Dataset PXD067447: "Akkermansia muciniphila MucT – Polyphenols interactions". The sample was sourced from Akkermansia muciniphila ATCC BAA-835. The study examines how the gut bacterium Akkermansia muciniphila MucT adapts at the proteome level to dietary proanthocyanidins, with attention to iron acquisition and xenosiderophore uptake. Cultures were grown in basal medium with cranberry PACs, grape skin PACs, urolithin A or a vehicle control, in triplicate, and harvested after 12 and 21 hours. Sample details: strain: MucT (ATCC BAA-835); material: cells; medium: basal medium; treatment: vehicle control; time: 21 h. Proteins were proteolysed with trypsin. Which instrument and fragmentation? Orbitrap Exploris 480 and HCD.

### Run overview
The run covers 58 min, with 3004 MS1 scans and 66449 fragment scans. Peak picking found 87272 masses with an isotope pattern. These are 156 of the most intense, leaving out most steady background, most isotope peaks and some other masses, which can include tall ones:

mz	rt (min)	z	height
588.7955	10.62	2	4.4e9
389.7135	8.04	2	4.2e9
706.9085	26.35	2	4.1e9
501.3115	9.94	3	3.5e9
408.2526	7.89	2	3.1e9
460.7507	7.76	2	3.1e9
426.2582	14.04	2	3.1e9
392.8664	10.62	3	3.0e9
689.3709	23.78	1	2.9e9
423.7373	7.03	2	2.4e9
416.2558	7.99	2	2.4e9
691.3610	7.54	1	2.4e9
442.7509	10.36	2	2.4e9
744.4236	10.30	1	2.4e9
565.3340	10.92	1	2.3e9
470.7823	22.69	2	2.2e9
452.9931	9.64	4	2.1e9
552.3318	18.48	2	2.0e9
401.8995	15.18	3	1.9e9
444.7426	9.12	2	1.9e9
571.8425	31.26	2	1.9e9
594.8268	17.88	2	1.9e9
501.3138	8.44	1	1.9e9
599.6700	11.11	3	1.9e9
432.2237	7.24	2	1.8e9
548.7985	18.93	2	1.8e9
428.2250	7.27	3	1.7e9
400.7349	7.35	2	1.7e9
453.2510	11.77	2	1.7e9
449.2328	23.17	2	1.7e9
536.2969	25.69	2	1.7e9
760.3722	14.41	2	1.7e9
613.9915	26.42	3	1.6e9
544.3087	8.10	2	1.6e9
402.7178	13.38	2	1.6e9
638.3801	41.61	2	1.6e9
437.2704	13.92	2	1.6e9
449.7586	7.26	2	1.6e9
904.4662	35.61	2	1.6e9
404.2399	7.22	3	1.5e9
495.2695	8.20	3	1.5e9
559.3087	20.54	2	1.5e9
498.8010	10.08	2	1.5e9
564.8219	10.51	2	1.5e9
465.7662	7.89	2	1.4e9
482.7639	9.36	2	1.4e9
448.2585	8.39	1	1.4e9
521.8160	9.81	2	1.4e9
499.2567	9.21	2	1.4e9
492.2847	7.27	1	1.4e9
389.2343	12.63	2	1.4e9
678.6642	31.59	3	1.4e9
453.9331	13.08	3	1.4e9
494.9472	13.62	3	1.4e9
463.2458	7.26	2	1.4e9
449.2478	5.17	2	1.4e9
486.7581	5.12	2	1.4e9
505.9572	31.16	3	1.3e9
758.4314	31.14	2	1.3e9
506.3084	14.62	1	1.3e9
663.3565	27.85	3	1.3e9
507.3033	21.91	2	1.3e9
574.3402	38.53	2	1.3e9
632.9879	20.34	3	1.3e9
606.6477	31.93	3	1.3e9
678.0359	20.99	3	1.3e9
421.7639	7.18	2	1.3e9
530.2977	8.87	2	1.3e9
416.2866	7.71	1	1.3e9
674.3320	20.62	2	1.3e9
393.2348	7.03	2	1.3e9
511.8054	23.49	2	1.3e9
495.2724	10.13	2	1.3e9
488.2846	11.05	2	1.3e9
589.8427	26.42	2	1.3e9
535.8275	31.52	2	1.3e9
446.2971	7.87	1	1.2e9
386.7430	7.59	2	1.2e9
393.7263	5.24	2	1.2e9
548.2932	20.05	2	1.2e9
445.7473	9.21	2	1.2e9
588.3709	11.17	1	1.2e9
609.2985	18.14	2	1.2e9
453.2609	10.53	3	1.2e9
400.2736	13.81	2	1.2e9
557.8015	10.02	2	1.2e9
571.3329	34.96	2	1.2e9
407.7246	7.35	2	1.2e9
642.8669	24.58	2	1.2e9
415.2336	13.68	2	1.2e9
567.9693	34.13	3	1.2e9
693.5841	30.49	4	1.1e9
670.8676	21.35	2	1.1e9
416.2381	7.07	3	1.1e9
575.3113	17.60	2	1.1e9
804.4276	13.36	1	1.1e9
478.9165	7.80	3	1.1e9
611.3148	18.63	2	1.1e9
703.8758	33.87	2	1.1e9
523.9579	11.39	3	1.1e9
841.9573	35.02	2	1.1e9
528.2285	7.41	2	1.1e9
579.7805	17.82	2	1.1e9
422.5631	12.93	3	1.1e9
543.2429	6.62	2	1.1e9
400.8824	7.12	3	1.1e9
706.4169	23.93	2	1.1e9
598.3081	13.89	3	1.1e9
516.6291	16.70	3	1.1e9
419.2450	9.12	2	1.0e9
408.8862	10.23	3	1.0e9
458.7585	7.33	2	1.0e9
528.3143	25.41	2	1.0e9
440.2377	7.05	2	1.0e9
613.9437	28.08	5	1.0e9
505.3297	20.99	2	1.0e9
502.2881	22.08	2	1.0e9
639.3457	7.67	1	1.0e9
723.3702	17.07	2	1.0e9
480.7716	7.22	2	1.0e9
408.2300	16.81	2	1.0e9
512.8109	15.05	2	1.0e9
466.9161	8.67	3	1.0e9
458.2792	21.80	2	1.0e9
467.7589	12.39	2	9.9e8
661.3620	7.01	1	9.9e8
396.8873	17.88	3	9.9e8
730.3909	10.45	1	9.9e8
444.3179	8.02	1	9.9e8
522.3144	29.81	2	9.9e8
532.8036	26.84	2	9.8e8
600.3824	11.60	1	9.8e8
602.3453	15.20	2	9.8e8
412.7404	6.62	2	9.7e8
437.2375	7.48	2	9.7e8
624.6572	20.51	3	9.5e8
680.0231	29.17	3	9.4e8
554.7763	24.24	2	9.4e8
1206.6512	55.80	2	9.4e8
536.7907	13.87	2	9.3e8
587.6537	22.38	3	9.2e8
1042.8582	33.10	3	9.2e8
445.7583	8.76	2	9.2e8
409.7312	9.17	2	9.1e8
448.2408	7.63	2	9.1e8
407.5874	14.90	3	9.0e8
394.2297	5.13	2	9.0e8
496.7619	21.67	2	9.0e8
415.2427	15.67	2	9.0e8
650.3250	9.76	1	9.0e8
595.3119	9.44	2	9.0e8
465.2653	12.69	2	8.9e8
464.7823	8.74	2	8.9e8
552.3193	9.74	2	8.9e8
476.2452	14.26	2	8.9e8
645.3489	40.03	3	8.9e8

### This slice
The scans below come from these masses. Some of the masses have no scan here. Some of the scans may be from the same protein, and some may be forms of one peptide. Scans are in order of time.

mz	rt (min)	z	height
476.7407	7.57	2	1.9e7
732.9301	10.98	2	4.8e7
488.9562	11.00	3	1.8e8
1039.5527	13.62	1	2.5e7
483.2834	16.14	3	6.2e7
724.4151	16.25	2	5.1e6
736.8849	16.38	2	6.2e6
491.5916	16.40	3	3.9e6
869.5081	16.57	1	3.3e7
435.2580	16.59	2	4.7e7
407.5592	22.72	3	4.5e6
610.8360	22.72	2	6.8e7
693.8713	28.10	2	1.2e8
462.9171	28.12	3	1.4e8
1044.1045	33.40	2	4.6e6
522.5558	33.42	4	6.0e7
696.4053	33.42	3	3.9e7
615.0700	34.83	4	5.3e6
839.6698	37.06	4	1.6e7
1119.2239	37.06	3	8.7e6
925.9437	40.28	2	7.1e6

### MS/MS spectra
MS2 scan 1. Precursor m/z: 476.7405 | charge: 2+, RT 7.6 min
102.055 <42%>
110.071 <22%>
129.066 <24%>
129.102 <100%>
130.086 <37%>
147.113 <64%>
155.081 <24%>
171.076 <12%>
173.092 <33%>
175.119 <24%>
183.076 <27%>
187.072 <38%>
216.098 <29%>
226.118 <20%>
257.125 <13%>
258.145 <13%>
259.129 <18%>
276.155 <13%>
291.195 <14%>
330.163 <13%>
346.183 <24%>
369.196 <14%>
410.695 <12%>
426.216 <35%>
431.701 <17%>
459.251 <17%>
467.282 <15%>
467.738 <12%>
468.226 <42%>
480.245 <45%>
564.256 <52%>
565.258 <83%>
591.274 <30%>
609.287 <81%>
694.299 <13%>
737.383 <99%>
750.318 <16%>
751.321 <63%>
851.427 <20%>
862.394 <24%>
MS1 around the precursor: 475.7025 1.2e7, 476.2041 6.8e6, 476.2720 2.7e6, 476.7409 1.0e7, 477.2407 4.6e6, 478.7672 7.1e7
Proposed peptide: TNKEGFEK (confidence 0.99)
Fragment assignments:
| m/z | ion |
|---|---|
| 147.113 | y1 |
| 276.155 | y2 |
| 480.245 | y4 |
| 609.287 | y5 |
| 737.383 | y6 |
| 369.196 | y6^2+ |
| 851.427 | y7 |
| 426.216 | y7^2+ |
| 216.098 | b2 |
| 129.102 | y1-18 |
| 130.086 | y1-17 |
| 258.145 | y2-18 |
| 259.129 | y2-17 |
| 591.274 | y5-18 |
| 330.163 | b6-18^2+ |
| 467.738 | precursor-18^2+ |
| 468.226 | precursor-17^2+ |
| 187.072 | int. EG |
| 102.055 | imm(E) |

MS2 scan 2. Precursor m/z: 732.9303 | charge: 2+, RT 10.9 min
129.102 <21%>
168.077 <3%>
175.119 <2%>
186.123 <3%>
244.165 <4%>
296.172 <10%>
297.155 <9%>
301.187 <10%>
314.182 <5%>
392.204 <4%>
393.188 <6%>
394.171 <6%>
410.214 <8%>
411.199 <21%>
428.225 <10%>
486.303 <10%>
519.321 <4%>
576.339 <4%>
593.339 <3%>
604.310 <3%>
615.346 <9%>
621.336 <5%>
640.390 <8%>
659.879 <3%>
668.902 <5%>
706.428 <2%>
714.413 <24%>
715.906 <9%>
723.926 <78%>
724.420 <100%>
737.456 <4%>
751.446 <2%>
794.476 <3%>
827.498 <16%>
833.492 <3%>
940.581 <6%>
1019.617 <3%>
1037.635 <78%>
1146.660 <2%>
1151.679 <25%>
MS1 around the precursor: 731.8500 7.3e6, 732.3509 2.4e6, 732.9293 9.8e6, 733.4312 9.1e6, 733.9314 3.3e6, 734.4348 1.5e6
Proposed peptide: QGKNPLIVEGKGPK (confidence 0.99)
Fragment assignments:
| m/z | ion |
|---|---|
| 244.165 | y2 |
| 301.187 | y3 |
| 486.303 | y5 |
| 615.346 | y6 |
| 714.413 | y7 |
| 827.498 | y8 |
| 940.581 | y9 |
| 1037.635 | y10 |
| 519.321 | y10^2+ |
| 1151.679 | y11 |
| 576.339 | y11^2+ |
| 640.390 | y12^2+ |
| 668.902 | y13^2+ |
| 314.182 | b3 |
| 428.225 | b4 |
| 751.446 | b7 |
| 659.879 | b13^2+ |
| 129.102 | y1-18 |
| 1019.617 | y10-18 |
| 168.077 | b2-18 |
| 296.172 | b3-18 |
| 297.155 | b3-17 |
| 410.214 | b4-18 |
| 411.199 | b4-17 |
| 621.336 | b6-17 |
| 833.492 | b8-17 |
| 1146.660 | b11-18 |
| 723.926 | precursor-18^2+ |
| 724.420 | precursor-17^2+ |
| 186.123 | int. GK |

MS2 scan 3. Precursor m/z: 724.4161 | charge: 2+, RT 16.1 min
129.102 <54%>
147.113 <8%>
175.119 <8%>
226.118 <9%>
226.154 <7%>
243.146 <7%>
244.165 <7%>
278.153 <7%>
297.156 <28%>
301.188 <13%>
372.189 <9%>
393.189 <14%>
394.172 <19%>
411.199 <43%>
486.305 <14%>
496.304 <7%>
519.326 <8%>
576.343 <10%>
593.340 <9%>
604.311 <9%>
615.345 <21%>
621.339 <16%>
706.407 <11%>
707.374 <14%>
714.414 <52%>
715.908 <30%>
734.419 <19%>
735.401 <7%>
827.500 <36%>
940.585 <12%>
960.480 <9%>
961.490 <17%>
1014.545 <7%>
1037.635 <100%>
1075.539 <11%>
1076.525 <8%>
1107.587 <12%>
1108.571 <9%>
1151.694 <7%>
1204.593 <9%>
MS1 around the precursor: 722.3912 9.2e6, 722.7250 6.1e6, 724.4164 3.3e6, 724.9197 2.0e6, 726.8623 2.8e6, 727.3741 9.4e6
Relative to scan 2, this peptide measures about 17.03 Da lighter. Recurring here: that scan's y5, y6, y7, y8, y9, y10, y10^2+ and y11^2+. Moved by the same mass: that scan's b3 to 297.156, b4 to 411.199, b7 to 734.419.
Proposed peptide: [-17.0265]-QGKNPLIVEGKGPK (confidence 0.99)
Fragment assignments:
| m/z | ion |
|---|---|
| 147.113 | y1 |
| 244.165 | y2 |
| 301.188 | y3 |
| 486.305 | y5 |
| 615.345 | y6 |
| 714.414 | y7 |
| 827.500 | y8 |
| 940.585 | y9 |
| 1037.635 | y10 |
| 519.326 | y10^2+ |
| 576.343 | y11^2+ |
| 297.156 | b3 |
| 411.199 | b4 |
| 621.339 | b6 |
| 734.419 | b7 |
| 129.102 | y1-18 |
| 226.154 | y2-18 |
| 393.189 | b4-18 |
| 394.172 | b4-17 |
| 604.311 | b6-17 |
| 593.340 | a6 |
| 715.908 | precursor-17^2+ |
| 243.146 | int. KN |
| 372.189 | int. EGKG |

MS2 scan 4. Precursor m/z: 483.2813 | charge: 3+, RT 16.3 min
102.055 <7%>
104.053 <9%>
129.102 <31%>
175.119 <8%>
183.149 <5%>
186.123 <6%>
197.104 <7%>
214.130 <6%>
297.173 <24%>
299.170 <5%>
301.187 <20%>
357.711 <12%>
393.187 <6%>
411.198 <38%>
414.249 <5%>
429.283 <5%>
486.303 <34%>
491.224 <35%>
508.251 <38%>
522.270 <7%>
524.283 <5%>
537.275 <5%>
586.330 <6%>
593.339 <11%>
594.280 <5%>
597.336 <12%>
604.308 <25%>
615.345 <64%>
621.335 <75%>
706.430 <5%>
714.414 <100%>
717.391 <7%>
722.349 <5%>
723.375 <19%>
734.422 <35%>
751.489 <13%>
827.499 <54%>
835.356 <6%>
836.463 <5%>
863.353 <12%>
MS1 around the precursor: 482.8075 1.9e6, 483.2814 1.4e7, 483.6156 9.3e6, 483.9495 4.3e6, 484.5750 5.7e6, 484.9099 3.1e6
Same neutral mass as scan 3, at another charge and at about the same time. Recurring here: that scan's b4, b6, b7, y3, y5, y6, y7 and y8.
Proposed peptide: [-17.0265]-QGKNPLIVEGKGPK (confidence 0.99)
Fragment assignments:
| m/z | ion |
|---|---|
| 301.187 | y3 |
| 429.283 | y4 |
| 486.303 | y5 |
| 615.345 | y6 |
| 714.414 | y7 |
| 357.711 | y7^2+ |
| 827.499 | y8 |
| 414.249 | y8^2+ |
| 411.198 | b4 |
| 508.251 | b5 |
| 621.335 | b6 |
| 734.422 | b7 |
| 129.102 | y1-18 |
| 597.336 | y6-18 |
| 299.170 | y6-18^2+ |
| 393.187 | b4-18 |
| 491.224 | b5-17 |
| 604.308 | b6-17 |
| 717.391 | b7-17 |
| 593.339 | a6 |
| 186.123 | int. GK |
| 102.055 | imm(E) |

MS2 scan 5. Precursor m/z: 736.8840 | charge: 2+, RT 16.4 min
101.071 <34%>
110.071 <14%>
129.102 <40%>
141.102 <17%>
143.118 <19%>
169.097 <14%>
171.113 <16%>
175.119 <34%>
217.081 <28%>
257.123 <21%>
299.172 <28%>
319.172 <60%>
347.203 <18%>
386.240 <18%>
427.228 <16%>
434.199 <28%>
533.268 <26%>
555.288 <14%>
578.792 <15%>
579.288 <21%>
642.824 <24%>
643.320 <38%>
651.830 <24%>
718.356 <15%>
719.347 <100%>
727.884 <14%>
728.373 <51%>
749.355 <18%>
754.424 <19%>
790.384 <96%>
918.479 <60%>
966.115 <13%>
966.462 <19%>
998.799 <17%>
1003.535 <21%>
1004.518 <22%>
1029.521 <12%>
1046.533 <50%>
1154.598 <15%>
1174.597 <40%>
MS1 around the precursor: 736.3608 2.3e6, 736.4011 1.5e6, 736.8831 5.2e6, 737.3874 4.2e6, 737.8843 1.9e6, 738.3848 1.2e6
Proposed peptide: GLQQQKAWVDSGR (confidence 0.99)
Fragment assignments:
| m/z | ion |
|---|---|
| 175.119 | y1 |
| 319.172 | y3 |
| 434.199 | y4 |
| 533.268 | y5 |
| 719.347 | y6 |
| 790.384 | y7 |
| 918.479 | y8 |
| 1046.533 | y9 |
| 1174.597 | y10 |
| 651.830 | y11^2+ |
| 171.113 | b2 |
| 299.172 | b3 |
| 427.228 | b4 |
| 555.288 | b5 |
| 754.424 | b7 |
| 1154.598 | b10 |
| 578.792 | y10-18^2+ |
| 579.288 | y10-17^2+ |
| 642.824 | y11-18^2+ |
| 643.320 | y11-17^2+ |
| 143.118 | a2 |
| 727.884 | precursor-18^2+ |
| 728.373 | precursor-17^2+ |
| 257.123 | int. QQ |
| 101.071 | imm(Q) |

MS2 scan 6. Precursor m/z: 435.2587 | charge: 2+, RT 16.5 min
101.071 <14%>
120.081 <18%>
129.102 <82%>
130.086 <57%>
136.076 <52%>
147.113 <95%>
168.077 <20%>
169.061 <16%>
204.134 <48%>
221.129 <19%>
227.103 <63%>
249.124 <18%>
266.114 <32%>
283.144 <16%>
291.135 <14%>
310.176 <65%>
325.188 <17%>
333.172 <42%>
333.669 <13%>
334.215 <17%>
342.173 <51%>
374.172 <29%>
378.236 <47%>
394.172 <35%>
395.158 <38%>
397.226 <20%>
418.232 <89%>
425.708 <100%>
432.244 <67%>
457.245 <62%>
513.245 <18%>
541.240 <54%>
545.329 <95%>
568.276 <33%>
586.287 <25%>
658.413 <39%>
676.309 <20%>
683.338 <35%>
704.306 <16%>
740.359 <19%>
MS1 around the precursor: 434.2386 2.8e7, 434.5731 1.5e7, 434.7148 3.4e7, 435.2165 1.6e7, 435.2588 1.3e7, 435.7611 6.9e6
Proposed peptide: NPLIVEGK (confidence 0.99)
Fragment assignments:
| m/z | ion |
|---|---|
| 147.113 | y1 |
| 204.134 | y2 |
| 333.172 | y3 |
| 432.244 | y4 |
| 545.329 | y5 |
| 658.413 | y6 |
| 378.236 | y7^2+ |
| 325.188 | b3 |
| 129.102 | y1-18 |
| 130.086 | y1-17 |
Probable second peptide in the scan: QGPEFYK, 2+, precursor 434.71. Ions: y2 310.176, y3 457.245, y4 586.287, y5 683.338, y6 740.359

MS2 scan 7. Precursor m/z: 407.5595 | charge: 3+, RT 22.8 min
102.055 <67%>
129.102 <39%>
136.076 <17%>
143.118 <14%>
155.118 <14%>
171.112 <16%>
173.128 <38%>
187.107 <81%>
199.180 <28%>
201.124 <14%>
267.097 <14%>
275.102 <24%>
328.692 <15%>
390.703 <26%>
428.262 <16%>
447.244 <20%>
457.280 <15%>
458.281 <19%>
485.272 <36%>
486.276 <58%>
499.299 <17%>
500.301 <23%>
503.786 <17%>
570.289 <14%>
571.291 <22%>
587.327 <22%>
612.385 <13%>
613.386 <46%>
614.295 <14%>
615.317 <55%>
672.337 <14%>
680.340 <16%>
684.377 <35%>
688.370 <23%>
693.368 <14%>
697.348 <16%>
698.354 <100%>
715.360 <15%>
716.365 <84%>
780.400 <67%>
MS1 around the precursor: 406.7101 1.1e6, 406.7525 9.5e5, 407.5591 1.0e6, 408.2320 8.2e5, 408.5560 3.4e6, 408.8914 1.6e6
Proposed peptide: DVLLSENRFK (confidence 0.90)
Fragment assignments:
| m/z | ion |
|---|---|
| 693.368 | y5 |
| 780.400 | y6 |
| 390.703 | y6^2+ |
| 447.244 | y7^2+ |
| 503.786 | y8^2+ |
| 129.102 | y1-18 |
| 187.107 | a2 |
| 102.055 | imm(E) |

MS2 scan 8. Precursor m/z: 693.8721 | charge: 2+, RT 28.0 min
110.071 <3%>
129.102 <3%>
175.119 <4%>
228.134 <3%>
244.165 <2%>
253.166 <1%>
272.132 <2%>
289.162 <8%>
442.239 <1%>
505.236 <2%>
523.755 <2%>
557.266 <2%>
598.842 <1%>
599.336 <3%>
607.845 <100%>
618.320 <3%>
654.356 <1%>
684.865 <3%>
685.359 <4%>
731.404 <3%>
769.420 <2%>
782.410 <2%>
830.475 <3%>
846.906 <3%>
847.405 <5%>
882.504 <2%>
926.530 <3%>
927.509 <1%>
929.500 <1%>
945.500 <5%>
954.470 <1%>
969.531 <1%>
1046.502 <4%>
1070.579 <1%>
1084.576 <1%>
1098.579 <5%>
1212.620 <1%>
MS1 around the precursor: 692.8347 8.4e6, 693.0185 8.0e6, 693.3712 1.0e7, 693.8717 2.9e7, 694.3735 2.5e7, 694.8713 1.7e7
Proposed peptide: GDLRDVLLSENR (confidence 0.99)
Fragment assignments:
| m/z | ion |
|---|---|
| 175.119 | y1 |
| 289.162 | y2 |
| 505.236 | y4 |
| 618.320 | y5 |
| 731.404 | y6 |
| 830.475 | y7 |
| 945.500 | y8 |
| 607.845 | y10^2+ |
| 442.239 | b4 |
| 557.266 | b5 |
| 769.420 | b7 |
| 882.504 | b8 |
| 969.531 | b9 |
| 1098.579 | b10 |
| 1212.620 | b11 |
| 272.132 | y2-17 |
| 1084.576 | y9-17 |
| 598.842 | y10-18^2+ |
| 599.336 | y10-17^2+ |
| 1070.579 | a10 |
| 684.865 | precursor-18^2+ |
| 685.359 | precursor-17^2+ |

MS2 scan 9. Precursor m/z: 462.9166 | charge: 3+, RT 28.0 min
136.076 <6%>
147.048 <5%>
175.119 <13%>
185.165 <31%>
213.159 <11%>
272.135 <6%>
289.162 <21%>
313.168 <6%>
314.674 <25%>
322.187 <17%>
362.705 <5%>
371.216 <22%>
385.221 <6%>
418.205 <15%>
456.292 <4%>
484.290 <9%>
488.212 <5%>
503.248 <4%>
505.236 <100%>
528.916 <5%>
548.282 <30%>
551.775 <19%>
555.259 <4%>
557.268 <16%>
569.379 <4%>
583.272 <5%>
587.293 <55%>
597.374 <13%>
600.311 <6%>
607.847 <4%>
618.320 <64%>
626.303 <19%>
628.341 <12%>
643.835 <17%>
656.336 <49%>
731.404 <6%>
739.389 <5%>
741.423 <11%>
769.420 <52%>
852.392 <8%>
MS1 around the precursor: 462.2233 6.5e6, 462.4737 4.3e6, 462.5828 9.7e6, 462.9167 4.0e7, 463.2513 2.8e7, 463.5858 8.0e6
The same neutral mass as scan 8, at another charge and at about the same time. Shared peaks include scan 8's b5, b7, y1, y2, y4, y5, y6 and y10^2+.
Proposed peptide: GDLRDVLLSENR (confidence 0.99)
Fragment assignments:
| m/z | ion |
|---|---|
| 175.119 | y1 |
| 289.162 | y2 |
| 418.205 | y3 |
| 505.236 | y4 |
| 618.320 | y5 |
| 731.404 | y6 |
| 607.847 | y10^2+ |
| 557.268 | b5 |
| 656.336 | b6 |
| 769.420 | b7 |
| 272.135 | y2-17 |
| 488.212 | y4-17 |
| 600.311 | y5-18 |
| 628.341 | a6 |
| 741.423 | a7 |
| 185.165 | int. VL-28 |
| 213.159 | int. VL |
| 385.221 | int. DLR |
| 484.290 | int. LRDV |

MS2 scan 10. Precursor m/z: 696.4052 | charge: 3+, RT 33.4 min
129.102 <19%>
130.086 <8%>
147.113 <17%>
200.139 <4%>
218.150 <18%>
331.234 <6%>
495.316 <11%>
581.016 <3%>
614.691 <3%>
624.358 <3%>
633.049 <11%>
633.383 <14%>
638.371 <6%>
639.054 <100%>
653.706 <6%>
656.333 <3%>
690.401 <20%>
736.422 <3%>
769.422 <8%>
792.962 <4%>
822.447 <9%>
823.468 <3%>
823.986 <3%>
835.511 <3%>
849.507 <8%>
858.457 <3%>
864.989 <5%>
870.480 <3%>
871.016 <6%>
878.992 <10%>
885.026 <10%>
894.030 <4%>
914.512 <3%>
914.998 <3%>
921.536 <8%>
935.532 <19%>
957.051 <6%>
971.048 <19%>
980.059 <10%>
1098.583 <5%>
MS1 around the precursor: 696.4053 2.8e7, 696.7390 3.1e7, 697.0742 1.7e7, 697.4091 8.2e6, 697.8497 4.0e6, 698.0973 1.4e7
Proposed peptide: GDLRDVLLSENRFKLLAK (confidence 0.90)
Fragment assignments:
| m/z | ion |
|---|---|
| 147.113 | y1 |
| 218.150 | y2 |
| 331.234 | y3 |
| 495.316 | y8^2+ |
| 639.054 | y16^3+ |
| 656.333 | b6 |
| 769.422 | b7 |
| 1098.583 | b10 |
| 822.447 | b14^2+ |
| 878.992 | b15^2+ |
| 935.532 | b16^2+ |
| 971.048 | b17^2+ |
| 129.102 | y1-18 |
| 130.086 | y1-17 |
| 200.139 | y2-18 |
| 870.480 | b15-17^2+ |
| 690.401 | precursor-18^3+ |

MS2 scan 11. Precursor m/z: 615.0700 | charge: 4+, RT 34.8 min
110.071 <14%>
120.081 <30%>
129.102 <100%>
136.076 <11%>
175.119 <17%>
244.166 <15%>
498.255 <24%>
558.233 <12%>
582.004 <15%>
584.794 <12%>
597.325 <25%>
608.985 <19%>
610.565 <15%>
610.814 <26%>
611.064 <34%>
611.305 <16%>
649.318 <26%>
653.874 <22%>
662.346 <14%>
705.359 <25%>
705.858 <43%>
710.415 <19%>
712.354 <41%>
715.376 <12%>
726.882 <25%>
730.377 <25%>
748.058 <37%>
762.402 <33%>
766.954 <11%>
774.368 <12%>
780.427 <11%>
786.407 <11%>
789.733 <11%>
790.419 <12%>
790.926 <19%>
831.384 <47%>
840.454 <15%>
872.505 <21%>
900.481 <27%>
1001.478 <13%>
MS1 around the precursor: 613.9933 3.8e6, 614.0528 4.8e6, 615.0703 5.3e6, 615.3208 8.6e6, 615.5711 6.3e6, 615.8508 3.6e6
Proposed peptide: TNKEGFEKLLEEAQKDVWHR (confidence 0.99)
Fragment assignments:
| m/z | ion |
|---|---|
| 175.119 | y1 |
| 498.255 | y3 |
| 597.325 | y4 |
| 712.354 | y5 |
| 840.454 | y6 |
| 584.794 | y9^2+ |
| 649.318 | y10^2+ |
| 705.858 | y11^2+ |
| 762.402 | y12^2+ |
| 662.346 | y16^3+ |
| 705.359 | y17^3+ |
| 748.058 | y18^3+ |
| 610.565 | precursor-18^4+ |
| 610.814 | precursor-17^4+ |
| 110.071 | imm(H) |
| 120.081 | imm(F) |
| 611.064 | precursor-17^4+ iso1 |

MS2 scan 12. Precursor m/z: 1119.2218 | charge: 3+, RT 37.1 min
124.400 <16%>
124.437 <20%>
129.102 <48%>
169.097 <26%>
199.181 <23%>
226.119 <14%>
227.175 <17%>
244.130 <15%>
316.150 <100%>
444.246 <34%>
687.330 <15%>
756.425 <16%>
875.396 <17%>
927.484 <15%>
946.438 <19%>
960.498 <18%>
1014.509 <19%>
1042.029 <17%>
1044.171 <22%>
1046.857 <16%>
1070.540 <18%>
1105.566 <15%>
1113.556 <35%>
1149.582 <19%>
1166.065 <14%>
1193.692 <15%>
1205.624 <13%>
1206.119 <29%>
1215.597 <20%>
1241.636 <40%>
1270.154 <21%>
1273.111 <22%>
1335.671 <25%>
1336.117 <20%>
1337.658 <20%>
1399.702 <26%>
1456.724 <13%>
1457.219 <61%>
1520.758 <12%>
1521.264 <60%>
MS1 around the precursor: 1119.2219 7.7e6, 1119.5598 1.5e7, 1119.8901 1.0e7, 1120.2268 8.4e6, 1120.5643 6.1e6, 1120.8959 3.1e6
Proposed peptide: LLEEAQKDVWHRWNLYQSIAGMGADKPAE (confidence 0.90)
Fragment assignments:
| m/z | ion |
|---|---|
| 316.150 | y3 |
| 444.246 | y4 |
| 687.330 | y7 |
| 875.396 | y9 |
| 946.438 | y10 |
| 227.175 | b2 |
| 927.484 | b8 |
| 1105.566 | b17^2+ |
| 1205.624 | b19^2+ |
| 1456.724 | b25^2+ |
| 1520.758 | b26^2+ |
| 199.181 | a2 |
| 1113.556 | precursor-17^3+ |
| 1206.119 | b19^2+ iso1 |

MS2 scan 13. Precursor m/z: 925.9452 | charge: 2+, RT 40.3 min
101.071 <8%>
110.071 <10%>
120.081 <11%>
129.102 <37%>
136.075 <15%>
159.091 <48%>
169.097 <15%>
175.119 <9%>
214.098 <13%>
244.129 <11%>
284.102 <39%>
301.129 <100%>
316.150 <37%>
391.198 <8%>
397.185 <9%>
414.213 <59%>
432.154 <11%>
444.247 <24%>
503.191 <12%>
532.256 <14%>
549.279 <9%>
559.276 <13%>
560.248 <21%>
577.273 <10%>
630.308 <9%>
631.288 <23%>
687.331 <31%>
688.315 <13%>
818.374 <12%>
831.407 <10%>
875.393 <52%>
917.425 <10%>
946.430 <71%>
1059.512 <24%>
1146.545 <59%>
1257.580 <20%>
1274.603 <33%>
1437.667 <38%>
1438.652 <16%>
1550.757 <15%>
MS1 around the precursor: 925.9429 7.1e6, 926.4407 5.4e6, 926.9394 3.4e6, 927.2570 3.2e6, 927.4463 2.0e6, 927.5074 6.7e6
Relative to scan 12, this peptide measures about 1504.77 Da lighter. Recurring here: scan 12's y3, y4, y7, y9 and y10.
Proposed peptide: WNLYQSIAGMGADKPAE (confidence 0.99)
Fragment assignments:
| m/z | ion |
|---|---|
| 316.150 | y3 |
| 444.247 | y4 |
| 559.276 | y5 |
| 630.308 | y6 |
| 687.331 | y7 |
| 818.374 | y8 |
| 875.393 | y9 |
| 946.430 | y10 |
| 1059.512 | y11 |
| 1146.545 | y12 |
| 1274.603 | y13 |
| 1437.667 | y14 |
| 1550.757 | y15 |
| 301.129 | b2 |
| 414.213 | b3 |
| 577.273 | b4 |
| 1257.580 | y13-17 |
| 284.102 | b2-17 |
| 397.185 | b3-17 |
| 560.248 | b4-17 |
| 688.315 | b5-17 |
| 549.279 | a4 |
| 917.425 | precursor-17^2+ |
| 169.097 | int. PA |
| 244.129 | int. DK |
| 391.198 | int. NLY |
| 101.071 | imm(Q) |
| 136.075 | imm(Y) |
| 159.091 | imm(W) |

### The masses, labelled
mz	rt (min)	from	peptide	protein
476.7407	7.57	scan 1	TNKEGFEK	Pyruvate flavodoxin/ferredoxin oxidoreductase domain protein (B2UQ98)
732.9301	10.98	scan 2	QGKNPLIVEGKGPK	Pyruvate flavodoxin/ferredoxin oxidoreductase domain protein (B2UQ98)
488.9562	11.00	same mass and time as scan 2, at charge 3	QGKNPLIVEGKGPK	Pyruvate flavodoxin/ferredoxin oxidoreductase domain protein (B2UQ98)
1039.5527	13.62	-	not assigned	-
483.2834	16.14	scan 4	[-17.0265]-QGKNPLIVEGKGPK	Pyruvate flavodoxin/ferredoxin oxidoreductase domain protein (B2UQ98)
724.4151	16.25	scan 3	[-17.0265]-QGKNPLIVEGKGPK	Pyruvate flavodoxin/ferredoxin oxidoreductase domain protein (B2UQ98)
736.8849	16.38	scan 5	GLQQQKAWVDSGR	Pyruvate flavodoxin/ferredoxin oxidoreductase domain protein (B2UQ98)
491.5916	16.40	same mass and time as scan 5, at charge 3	GLQQQKAWVDSGR	Pyruvate flavodoxin/ferredoxin oxidoreductase domain protein (B2UQ98)
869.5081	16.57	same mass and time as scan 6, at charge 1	NPLIVEGK	Pyruvate flavodoxin/ferredoxin oxidoreductase domain protein (B2UQ98)
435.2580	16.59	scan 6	NPLIVEGK	Pyruvate flavodoxin/ferredoxin oxidoreductase domain protein (B2UQ98)
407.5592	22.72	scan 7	DVLLSENRFK	Pyruvate flavodoxin/ferredoxin oxidoreductase domain protein (B2UQ98)
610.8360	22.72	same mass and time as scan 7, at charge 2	DVLLSENRFK	Pyruvate flavodoxin/ferredoxin oxidoreductase domain protein (B2UQ98)
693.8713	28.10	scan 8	GDLRDVLLSENR	Pyruvate flavodoxin/ferredoxin oxidoreductase domain protein (B2UQ98)
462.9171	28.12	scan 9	GDLRDVLLSENR	Pyruvate flavodoxin/ferredoxin oxidoreductase domain protein (B2UQ98)
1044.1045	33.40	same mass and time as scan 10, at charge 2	GDLRDVLLSENRFKLLAK	Pyruvate flavodoxin/ferredoxin oxidoreductase domain protein (B2UQ98)
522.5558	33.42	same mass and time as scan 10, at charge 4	GDLRDVLLSENRFKLLAK	Pyruvate flavodoxin/ferredoxin oxidoreductase domain protein (B2UQ98)
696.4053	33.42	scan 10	GDLRDVLLSENRFKLLAK	Pyruvate flavodoxin/ferredoxin oxidoreductase domain protein (B2UQ98)
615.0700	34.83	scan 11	TNKEGFEKLLEEAQKDVWHR	Pyruvate flavodoxin/ferredoxin oxidoreductase domain protein (B2UQ98)
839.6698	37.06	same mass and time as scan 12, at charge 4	LLEEAQKDVWHRWNLYQSIAGMGADKPAE	Pyruvate flavodoxin/ferredoxin oxidoreductase domain protein (B2UQ98)
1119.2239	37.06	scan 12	LLEEAQKDVWHRWNLYQSIAGMGADKPAE	Pyruvate flavodoxin/ferredoxin oxidoreductase domain protein (B2UQ98)
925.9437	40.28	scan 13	WNLYQSIAGMGADKPAE	Pyruvate flavodoxin/ferredoxin oxidoreductase domain protein (B2UQ98)

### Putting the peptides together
- Scans 1, 2, 3, 4, 5, 6, 7, 8, 9, 10, 11, 12 and 13: 10 peptides of Pyruvate flavodoxin/ferredoxin oxidoreductase domain protein (Amuc_0799, B2UQ98). These scans cover residues 1099-1111 and 1124-1192 of its 1192 residues.